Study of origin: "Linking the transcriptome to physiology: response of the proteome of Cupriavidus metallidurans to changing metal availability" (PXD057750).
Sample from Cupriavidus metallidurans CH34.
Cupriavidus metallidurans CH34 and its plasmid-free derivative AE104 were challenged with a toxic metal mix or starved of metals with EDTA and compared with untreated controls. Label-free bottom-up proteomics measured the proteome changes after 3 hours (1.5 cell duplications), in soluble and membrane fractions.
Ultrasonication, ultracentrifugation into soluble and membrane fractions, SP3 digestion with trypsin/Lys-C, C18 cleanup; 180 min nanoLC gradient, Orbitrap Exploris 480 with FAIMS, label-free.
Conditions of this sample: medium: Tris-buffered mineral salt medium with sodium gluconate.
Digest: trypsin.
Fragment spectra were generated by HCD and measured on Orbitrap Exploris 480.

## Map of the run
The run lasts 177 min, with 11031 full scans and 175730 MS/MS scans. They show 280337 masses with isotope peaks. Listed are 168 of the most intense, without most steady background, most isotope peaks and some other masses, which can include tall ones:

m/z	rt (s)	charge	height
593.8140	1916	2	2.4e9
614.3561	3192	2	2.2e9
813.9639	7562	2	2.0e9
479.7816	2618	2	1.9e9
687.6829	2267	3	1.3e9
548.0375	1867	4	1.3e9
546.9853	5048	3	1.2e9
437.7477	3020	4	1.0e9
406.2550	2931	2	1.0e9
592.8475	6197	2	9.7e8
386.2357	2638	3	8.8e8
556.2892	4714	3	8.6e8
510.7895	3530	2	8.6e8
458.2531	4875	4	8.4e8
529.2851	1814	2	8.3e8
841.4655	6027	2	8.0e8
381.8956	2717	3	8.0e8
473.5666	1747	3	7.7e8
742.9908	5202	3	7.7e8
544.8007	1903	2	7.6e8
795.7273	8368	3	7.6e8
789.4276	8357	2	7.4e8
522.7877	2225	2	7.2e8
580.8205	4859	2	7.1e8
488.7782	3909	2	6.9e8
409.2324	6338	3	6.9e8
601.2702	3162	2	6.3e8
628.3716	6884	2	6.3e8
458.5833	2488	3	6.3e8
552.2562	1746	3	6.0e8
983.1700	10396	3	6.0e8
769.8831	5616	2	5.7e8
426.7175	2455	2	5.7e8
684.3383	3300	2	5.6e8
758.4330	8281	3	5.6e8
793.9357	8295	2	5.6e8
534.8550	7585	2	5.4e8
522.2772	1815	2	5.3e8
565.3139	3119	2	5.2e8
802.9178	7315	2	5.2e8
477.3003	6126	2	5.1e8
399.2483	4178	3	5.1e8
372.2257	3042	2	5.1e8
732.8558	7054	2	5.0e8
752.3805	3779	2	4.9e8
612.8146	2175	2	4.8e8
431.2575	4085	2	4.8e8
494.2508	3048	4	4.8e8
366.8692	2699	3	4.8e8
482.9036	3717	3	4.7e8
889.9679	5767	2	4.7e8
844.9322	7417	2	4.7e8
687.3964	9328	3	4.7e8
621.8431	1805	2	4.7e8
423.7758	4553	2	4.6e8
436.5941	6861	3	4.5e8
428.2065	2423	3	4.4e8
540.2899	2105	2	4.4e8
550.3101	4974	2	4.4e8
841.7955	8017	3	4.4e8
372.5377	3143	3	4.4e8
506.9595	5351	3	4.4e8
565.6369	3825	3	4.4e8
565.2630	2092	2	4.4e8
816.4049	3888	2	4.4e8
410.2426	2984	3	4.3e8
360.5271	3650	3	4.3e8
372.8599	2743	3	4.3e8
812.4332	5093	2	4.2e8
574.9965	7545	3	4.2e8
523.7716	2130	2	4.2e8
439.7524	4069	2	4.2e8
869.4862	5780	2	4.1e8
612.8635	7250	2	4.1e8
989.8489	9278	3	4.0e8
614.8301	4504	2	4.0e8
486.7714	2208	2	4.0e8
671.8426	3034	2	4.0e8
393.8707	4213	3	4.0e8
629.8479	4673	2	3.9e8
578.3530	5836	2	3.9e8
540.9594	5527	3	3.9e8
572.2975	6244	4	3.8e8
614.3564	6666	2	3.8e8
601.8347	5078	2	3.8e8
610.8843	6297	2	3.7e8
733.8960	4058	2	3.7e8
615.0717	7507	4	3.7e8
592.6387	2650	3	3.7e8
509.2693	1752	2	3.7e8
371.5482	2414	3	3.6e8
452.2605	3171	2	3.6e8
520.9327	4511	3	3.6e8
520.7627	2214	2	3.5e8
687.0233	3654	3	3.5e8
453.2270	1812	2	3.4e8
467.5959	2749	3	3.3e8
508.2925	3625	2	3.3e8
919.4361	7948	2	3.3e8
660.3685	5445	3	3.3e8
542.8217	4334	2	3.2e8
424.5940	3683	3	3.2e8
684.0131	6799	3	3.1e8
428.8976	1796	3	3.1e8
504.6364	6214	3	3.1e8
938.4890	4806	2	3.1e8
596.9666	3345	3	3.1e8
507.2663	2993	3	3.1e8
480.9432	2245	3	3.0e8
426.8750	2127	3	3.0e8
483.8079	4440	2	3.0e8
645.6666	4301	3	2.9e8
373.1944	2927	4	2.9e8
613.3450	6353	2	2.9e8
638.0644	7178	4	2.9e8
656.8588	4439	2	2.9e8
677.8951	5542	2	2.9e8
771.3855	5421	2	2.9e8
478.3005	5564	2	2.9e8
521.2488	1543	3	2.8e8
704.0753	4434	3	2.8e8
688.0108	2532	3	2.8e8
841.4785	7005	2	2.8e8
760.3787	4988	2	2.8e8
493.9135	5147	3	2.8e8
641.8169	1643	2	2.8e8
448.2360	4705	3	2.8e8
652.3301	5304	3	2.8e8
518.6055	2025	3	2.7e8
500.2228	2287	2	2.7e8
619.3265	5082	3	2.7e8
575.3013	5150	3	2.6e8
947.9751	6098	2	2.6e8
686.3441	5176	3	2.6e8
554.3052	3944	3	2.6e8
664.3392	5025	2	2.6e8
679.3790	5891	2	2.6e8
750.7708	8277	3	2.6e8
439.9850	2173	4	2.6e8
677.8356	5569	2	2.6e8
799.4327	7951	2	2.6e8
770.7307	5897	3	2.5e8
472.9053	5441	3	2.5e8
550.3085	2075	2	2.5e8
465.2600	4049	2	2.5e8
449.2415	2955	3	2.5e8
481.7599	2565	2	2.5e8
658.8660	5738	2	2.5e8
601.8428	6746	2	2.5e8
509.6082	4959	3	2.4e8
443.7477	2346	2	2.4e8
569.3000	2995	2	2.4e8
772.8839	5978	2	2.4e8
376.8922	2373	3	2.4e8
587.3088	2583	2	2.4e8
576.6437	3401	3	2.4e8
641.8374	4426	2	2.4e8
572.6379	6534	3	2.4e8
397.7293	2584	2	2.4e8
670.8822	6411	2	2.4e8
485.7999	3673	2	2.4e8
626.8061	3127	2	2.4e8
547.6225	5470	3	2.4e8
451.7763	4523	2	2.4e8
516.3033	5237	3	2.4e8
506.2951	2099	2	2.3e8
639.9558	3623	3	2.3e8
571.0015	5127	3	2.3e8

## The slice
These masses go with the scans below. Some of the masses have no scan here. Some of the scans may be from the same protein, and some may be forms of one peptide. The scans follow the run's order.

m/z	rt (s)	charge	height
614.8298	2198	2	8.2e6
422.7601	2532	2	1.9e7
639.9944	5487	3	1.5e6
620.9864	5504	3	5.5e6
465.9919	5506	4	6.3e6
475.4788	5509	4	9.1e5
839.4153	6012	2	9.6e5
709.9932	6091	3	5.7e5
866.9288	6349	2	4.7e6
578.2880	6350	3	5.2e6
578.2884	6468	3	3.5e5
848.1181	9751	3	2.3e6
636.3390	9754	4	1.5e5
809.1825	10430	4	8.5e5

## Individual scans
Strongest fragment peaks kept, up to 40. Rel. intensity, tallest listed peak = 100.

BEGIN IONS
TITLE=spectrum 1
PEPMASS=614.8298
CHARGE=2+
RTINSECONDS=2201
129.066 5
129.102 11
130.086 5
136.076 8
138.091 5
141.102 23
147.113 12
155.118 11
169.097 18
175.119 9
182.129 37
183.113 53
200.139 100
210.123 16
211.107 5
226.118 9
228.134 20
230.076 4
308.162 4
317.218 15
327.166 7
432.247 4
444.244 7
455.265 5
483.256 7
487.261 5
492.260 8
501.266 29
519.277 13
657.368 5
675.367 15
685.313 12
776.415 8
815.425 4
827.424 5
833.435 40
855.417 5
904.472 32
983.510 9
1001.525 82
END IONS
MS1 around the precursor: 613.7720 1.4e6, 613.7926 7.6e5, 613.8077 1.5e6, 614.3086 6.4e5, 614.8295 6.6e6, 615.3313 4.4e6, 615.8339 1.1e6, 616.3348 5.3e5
Putative peptide: QVPAGTGVSDGIK
Conf.: near certain, 99%
Next best: nothing close
Protein: Holliday junction branch migration complex subunit RuvA (ruvA, Q1LRB6)
Peak identities:
y1 +K 147.11
y3 +GI 317.22
y4 +D 432.25
y5 +S 519.28
y7 +GV 675.37
y8 +T 776.42
y9 +G 833.44
y10 +A 904.47
y11 +P 1001.53
y11^2+ 501.27
b2 +QV 228.13
y1-18 129.10
y1-17 130.09
y9-18 815.43
y11-18 983.51
y11-18^2+ 492.26
b2-18 210.12
b2-17 211.11
b3-17 308.16
a2 200.14
AG internal 129.07
PA-28 internal 141.10
PA internal 169.10
PAG internal 226.12
PAGT internal 327.17
PAGTGV internal 483.26

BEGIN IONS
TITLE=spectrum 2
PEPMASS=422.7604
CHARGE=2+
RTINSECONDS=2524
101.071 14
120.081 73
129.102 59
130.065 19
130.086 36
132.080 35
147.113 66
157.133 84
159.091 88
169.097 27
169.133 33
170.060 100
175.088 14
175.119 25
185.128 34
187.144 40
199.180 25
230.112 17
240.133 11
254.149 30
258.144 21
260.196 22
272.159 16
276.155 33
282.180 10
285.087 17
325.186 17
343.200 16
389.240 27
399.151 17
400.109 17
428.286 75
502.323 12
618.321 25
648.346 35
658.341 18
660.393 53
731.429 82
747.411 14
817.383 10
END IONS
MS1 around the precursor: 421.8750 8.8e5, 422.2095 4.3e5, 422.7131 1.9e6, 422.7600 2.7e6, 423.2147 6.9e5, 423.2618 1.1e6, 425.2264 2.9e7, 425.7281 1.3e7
Putative peptide: IAGTLLEK
Conf.: near certain, 99%
Next best: nothing close
Protein: Holliday junction branch migration complex subunit RuvA (ruvA, Q1LRB6)
Peak identities:
y1 +K 147.11
y2 +E 276.16
y3 +L 389.24
y4 +L 502.32
y6 +GT 660.39
y7 +A 731.43
b2 +IA 185.13
b4 +GT 343.20
y1-18 129.10
y1-17 130.09
y2-18 258.14
b4-18 325.19
a2 157.13
AGT internal 230.11
GTL-18 internal 254.15
GTL internal 272.16

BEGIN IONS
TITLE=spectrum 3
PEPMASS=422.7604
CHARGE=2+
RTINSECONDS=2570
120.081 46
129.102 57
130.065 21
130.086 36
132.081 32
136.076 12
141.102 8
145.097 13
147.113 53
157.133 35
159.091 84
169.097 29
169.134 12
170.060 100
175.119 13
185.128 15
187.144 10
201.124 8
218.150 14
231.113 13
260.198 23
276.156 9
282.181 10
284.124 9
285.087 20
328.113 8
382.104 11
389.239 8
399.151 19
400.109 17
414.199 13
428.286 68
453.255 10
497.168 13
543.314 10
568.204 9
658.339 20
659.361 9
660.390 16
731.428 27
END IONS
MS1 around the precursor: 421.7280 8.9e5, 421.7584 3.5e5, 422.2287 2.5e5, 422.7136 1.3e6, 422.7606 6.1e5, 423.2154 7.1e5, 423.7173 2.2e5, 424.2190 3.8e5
The same precursor as scan 2. Recurring here: scan 2's b2, y1, y2, y3, y6 and y7.
Putative peptide: IAGTLLEK
Conf.: near certain, 99%
Next best: nothing close
Protein: Holliday junction branch migration complex subunit RuvA (ruvA, Q1LRB6)
Peak identities:
y1 +K 147.11
y2 +E 276.16
y3 +L 389.24
y6 +GTL 660.39
y7 +A 731.43
b2 +IA 185.13
y1-18 129.10
y1-17 130.09
a2 157.13

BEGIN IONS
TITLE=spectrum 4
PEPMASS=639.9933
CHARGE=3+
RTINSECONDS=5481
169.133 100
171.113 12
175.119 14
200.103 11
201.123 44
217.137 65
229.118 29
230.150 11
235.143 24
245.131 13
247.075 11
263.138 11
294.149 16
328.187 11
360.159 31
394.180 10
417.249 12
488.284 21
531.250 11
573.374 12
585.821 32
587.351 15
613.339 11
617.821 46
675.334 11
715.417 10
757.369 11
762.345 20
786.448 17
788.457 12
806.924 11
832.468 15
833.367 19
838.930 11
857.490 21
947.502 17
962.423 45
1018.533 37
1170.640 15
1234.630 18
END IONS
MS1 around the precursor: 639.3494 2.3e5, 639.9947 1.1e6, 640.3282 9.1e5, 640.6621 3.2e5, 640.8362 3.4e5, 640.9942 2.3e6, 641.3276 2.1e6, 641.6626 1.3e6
Putative peptide: K[Carbamidomethyl]QDDFAAEVAAQVAAAQK
Conf.: likely, 65%
Next best: nothing close
Protein: Elongation factor Ts (tsf, Q1LNF7), if the peptide is right
Peak identities:
y4 417.25
y5 +A 488.28
y6 +V 587.35
y7 +Q 715.42
y8 +A 786.45
y9 +A 857.49
b6 762.35
b8 +AE 962.42
b9^2+ +V 531.25

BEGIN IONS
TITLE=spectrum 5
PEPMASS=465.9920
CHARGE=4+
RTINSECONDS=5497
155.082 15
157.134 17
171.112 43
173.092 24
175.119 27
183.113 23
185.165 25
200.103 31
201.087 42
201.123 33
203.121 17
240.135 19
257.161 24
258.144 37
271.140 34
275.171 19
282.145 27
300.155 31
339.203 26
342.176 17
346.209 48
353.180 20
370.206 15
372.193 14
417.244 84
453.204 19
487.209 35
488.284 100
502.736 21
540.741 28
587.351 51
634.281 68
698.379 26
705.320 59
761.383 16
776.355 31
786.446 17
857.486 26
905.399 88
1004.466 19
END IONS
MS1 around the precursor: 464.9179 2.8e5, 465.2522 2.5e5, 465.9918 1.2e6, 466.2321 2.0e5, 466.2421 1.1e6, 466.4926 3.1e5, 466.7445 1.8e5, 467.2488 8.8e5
Putative peptide: KQDDFAAEVAAQVAAAQK
Conf.: near certain, 99%
Next best: nothing close
Protein: Elongation factor Ts (tsf, Q1LNF7)
Peak identities:
y2 +QK 275.17
y3 +A 346.21
y4 +A 417.24
y5 +A 488.28
y6 +V 587.35
y8 +AQ 786.45
y9 +A 857.49
b2 +KQ 257.16
b3 +D 372.19
b4 +D 487.21
b5 +F 634.28
b6 +A 705.32
b7 +A 776.36
b8 +E 905.40
b8^2+ 453.20
b9 +V 1004.47
b9^2+ 502.74
y2-17 258.14
y7-17 698.38
b2-17 240.14
VA internal 171.11
AE-28 internal 173.09
AQ internal 200.10
AE internal 201.09
AAQ internal 271.14
AEV-18 internal 282.15
AEV internal 300.16
AAAQ internal 342.18
VAAQ internal 370.21

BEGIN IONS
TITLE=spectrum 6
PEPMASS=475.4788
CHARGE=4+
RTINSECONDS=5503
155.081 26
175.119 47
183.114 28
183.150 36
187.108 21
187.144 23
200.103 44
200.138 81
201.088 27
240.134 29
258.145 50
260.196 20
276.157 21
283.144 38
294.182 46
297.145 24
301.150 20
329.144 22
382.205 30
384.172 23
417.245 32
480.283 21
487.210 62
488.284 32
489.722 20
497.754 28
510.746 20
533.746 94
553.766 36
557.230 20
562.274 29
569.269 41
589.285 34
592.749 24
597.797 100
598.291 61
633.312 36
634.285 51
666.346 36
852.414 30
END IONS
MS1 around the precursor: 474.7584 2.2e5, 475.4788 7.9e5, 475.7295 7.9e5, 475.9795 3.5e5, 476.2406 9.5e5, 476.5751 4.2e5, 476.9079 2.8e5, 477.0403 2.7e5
Against scan 5, the neutral mass is about 37.95 Da heavier. Shared peaks include that scan's b4, b5, y4 and y5.
Putative peptide: KQDDFAAEVAAQVAAAQK with a calcium ion in place of two protons (+37.947 Da) (unlocalised)
Conf.: very likely, 90%
Next best: nothing close
Protein: Elongation factor Ts (tsf, Q1LNF7)
Peak identities:
y4 417.25
y5 +A 488.28
y6^2+ +V 294.18
y11^2+ 562.27
y12^2+ +A 597.80
y13^2+ +A 633.31
b4 487.21
b5 +F 634.29
b10^2+ 557.23
b11^2+ +A 592.75
y2-17 258.15
y11-17^2+ 553.77
y12-17^2+ 589.29
b2-17 240.13

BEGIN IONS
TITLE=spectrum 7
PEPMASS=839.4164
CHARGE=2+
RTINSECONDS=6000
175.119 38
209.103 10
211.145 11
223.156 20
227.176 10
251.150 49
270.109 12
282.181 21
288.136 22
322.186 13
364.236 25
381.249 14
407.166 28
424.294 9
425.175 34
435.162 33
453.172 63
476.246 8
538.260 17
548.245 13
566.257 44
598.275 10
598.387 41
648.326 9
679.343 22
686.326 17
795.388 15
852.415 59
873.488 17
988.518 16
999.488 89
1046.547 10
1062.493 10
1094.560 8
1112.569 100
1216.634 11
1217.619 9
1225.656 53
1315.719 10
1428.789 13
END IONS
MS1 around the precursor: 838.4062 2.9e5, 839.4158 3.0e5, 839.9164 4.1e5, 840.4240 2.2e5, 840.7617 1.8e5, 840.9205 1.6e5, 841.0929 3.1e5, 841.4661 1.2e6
Putative peptide: EDAHLLFGFATATER
Conf.: near certain, 99%
Next best: nothing close
Protein: Holliday junction branch migration complex subunit RuvA (ruvA, Q1LRB6)
Peak identities:
y1 +R 175.12
y4 +ATE 476.25
y6 +AT 648.33
y7 +F 795.39
y8 +G 852.42
y9 +F 999.49
y10 +L 1112.57
y11 +L 1225.66
b4 453.17
b5 +L 566.26
b6 +L 679.34
y10-18 1094.56
b4-18 435.16
b5-18 548.25
a4 425.18
a5 538.26
AH internal 209.10
HL-28 internal 223.16
LL internal 227.18
HL internal 251.15
AHL internal 322.19
HLL internal 364.24

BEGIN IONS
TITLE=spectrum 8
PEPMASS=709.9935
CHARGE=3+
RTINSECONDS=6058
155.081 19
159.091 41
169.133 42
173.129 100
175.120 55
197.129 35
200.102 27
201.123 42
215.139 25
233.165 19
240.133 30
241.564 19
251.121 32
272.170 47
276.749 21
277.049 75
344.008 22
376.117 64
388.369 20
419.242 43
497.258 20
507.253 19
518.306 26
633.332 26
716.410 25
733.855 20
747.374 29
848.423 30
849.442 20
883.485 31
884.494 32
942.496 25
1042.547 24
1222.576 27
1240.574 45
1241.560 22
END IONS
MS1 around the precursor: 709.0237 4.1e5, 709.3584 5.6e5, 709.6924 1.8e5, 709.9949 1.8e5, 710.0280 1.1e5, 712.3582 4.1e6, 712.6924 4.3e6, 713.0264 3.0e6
Putative peptide: no confident match

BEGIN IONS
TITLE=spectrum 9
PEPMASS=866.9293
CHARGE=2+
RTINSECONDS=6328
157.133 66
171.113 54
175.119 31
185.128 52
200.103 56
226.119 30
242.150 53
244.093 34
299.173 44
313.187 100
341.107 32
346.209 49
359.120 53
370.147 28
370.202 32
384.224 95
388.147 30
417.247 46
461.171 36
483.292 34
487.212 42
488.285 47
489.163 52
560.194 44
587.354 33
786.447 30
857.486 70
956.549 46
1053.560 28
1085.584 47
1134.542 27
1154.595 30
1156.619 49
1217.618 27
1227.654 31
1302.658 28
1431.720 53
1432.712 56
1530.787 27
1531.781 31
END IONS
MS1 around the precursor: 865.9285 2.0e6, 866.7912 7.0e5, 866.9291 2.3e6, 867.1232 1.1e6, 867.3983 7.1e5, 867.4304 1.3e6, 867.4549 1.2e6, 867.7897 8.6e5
Compared with scan 5, this peptide measures about 128.09 Da lighter. Shared peaks include scan 5's y3, y4, y5, y6, y8 and y9. Moved by the same mass: scan 5's b3 to 244.09 (b2 here), b4 to 359.12 (b3 here).
Putative peptide: QDDFAAEVAAQVAAAQK
Conf.: near certain, 99%
Next best: nothing close
Protein: Elongation factor Ts (tsf, Q1LNF7)
Peak identities:
y3 +AQK 346.21
y4 +A 417.25
y5 +A 488.29
y6 +V 587.35
y8 +AQ 786.45
y9 +A 857.49
y10 +V 956.55
y11 +E 1085.58
y12 +A 1156.62
y13 +A 1227.65
b2 +QD 244.09
b3 +D 359.12
b3-18 341.11
b4-17 489.16
b5-17 560.19
VAA internal 242.15
AQV internal 299.17
VAAA internal 313.19

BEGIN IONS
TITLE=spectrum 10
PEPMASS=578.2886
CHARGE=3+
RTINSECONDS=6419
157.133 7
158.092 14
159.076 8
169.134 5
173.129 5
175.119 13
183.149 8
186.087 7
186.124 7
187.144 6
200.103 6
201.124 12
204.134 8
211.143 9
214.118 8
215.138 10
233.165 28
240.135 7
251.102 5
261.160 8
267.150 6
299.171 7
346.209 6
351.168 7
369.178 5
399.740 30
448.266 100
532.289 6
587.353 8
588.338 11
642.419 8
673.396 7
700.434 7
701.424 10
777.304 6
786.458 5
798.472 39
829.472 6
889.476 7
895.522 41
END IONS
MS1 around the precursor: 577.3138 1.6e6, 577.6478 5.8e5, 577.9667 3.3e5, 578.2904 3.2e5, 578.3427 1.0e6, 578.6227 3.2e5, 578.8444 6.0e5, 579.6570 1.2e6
The same neutral mass as scan 9, in a different charge state, but 2 min later. Recurring here: scan 9's y3, y6 and y8.
Putative peptide: QDDFAAEVAAQVAAAQK
Conf.: very likely, 90%
Next best: nothing close
Protein: Elongation factor Ts (tsf, Q1LNF7)
Peak identities:
y3 +AQK 346.21
y6 +VAA 587.35
y8 +AQ 786.46
b7 777.30
Probable second peptide in the scan: FLPPLLEAAGK [z=2] - y2 204.13, b2 261.16, y6 588.34, y7 701.42, y8 798.47, y9 895.52

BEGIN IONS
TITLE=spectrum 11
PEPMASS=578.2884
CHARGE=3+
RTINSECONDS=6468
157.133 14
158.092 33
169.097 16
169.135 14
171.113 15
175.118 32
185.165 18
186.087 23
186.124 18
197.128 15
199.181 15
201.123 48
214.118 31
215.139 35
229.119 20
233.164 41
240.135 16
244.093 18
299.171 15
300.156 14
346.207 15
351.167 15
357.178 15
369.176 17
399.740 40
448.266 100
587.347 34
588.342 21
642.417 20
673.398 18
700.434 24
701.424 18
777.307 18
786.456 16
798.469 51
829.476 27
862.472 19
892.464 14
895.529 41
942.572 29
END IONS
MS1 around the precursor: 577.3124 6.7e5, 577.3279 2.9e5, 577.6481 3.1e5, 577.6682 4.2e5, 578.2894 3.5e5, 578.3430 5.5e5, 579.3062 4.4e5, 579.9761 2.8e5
Same precursor as scan 10. The peaks in common include scan 10's b7, y3, y6 and y8.
Putative peptide: QDDFAAEVAAQVAAAQK
Conf.: very likely, 90%
Next best: nothing close
Protein: Elongation factor Ts (tsf, Q1LNF7)
Peak identities:
y3 +AQK 346.21
y6 +VAA 587.35
y8 +AQ 786.46
b2 +QD 244.09
b7 777.31

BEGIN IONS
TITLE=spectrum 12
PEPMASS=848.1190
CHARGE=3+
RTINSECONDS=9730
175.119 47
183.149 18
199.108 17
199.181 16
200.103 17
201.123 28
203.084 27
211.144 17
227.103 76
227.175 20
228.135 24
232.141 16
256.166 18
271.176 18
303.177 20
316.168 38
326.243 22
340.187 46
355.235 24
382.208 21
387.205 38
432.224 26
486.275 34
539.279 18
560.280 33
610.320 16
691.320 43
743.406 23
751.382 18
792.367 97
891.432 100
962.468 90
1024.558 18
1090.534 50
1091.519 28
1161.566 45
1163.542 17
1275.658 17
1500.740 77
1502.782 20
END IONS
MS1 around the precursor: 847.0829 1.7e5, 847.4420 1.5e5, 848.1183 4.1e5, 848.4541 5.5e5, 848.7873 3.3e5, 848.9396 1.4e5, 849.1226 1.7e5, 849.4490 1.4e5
Putative peptide: MALAVLSGLSVPELAQAVTMQEAGR
Conf.: near certain, 99%
Next best: nothing close
Protein: Holliday junction branch migration complex subunit RuvA (ruvA, Q1LRB6)
Peak identities:
y1 +R 175.12
y2 +G 232.14
y3 +A 303.18
y4 +E 432.22
y5 +Q 560.28
y6 +M 691.32
y7 +T 792.37
y8 +V 891.43
y9 +A 962.47
y10 +Q 1090.53
y11 +A 1161.57
y14 +PEL 1500.74
b2 +MA 203.08
b3 +L 316.17
b4 +A 387.21
b5 +V 486.28
b8 +LSG 743.41
PE-28 internal 199.11
AQ internal 200.10
LS internal 201.12
PE internal 227.10
ALA internal 256.17
PEL internal 340.19
ALAV internal 355.24
PELAQ internal 539.28
PELAQA internal 610.32

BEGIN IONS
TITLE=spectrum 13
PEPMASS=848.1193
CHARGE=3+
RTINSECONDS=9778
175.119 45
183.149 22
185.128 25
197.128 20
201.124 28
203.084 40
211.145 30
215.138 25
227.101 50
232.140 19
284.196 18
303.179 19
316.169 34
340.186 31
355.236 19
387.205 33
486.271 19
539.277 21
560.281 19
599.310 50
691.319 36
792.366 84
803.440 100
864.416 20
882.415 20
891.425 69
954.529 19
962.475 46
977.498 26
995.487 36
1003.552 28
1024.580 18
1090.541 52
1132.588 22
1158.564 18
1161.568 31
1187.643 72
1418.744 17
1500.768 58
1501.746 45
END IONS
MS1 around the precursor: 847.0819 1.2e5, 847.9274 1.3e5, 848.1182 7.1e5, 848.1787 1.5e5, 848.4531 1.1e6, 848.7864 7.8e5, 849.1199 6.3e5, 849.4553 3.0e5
The same precursor as scan 12. Recurring here: scan 12's y5, y6, y7, y8, y9, y10, y11 and y14.
Putative peptide: MALAVLSGLSVPELAQAVTMQEAGR
Conf.: near certain, 99%
Next best: nothing close
Protein: Holliday junction branch migration complex subunit RuvA (ruvA, Q1LRB6)
Peak identities:
y1 +R 175.12
y2 +G 232.14
y3 +A 303.18
y5 +QE 560.28
y6 +M 691.32
y7 +T 792.37
y8 +V 891.43
y9 +A 962.48
y10 +Q 1090.54
y11 +A 1161.57
y14 +PEL 1500.77
b2 +MA 203.08
b3 +L 316.17
b4 +A 387.21
b5 +V 486.27
b11-18 1024.58
AL internal 185.13
VP internal 197.13
LS internal 201.12
PE internal 227.10
LAV internal 284.20
PEL internal 340.19
ALAV internal 355.24

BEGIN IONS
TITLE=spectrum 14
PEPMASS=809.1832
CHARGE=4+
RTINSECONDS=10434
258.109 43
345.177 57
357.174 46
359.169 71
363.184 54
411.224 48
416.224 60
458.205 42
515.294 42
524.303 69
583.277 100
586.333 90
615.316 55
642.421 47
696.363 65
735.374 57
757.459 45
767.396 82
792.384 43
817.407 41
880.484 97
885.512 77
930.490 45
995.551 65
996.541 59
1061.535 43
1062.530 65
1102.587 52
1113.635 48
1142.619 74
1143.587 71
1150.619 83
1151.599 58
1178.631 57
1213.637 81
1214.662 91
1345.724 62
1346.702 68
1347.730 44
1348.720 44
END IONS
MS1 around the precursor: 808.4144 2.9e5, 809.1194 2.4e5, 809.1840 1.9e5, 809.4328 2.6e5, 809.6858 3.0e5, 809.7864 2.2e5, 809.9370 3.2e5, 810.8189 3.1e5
Putative peptide: LGADLGHAPGATPLADSAVDILNALLALGYSEK
Conf.: very likely, 90%
Next best: nothing close
Protein: Holliday junction branch migration complex subunit RuvA (ruvA, Q1LRB6)
Peak identities:
y3 +SEK 363.18
y5 +GY 583.28
y6 +L 696.36
y7 +A 767.40
y8 +L 880.48
y11 +NAL 1178.63
b4 357.17
b8 735.37
b12 1061.54
y3-18 345.18
b29-18^2+ 1345.72

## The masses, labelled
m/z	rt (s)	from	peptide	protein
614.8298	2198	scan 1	QVPAGTGVSDGIK	ruvA
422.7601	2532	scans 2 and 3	IAGTLLEK	ruvA
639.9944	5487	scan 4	K[Carbamidomethyl]QDDFAAEVAAQVAAAQK (uncertain)	tsf, if the peptide is right
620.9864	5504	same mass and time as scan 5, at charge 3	KQDDFAAEVAAQVAAAQK	tsf
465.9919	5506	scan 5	KQDDFAAEVAAQVAAAQK	tsf
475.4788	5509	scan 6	KQDDFAAEVAAQVAAAQK plus a calcium ion in place of two protons (+37.947 Da), site not determined	tsf
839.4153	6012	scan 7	EDAHLLFGFATATER	ruvA
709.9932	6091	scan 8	not assigned	-
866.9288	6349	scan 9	QDDFAAEVAAQVAAAQK	tsf
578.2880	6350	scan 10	QDDFAAEVAAQVAAAQK	tsf
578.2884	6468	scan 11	QDDFAAEVAAQVAAAQK	tsf
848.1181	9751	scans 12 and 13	MALAVLSGLSVPELAQAVTMQEAGR	ruvA
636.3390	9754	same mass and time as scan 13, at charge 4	MALAVLSGLSVPELAQAVTMQEAGR	ruvA
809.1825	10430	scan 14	LGADLGHAPGATPLADSAVDILNALLALGYSEK	ruvA

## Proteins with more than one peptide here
- Scans 1, 2, 3, 7, 12, 13 and 14: 5 peptides of Holliday junction branch migration complex subunit RuvA (ruvA, Q1LRB6). These scans cover residues 5-12, 55-69, 85-109, 132-164 and 172-184 of its 193 residues.
- Scans 5, 6, 9, 10 and 11: 2 peptides of Elongation factor Ts (tsf, Q1LNF7). These scans cover residues 274-291 of its 292 residues. Scan 4 may belong here too.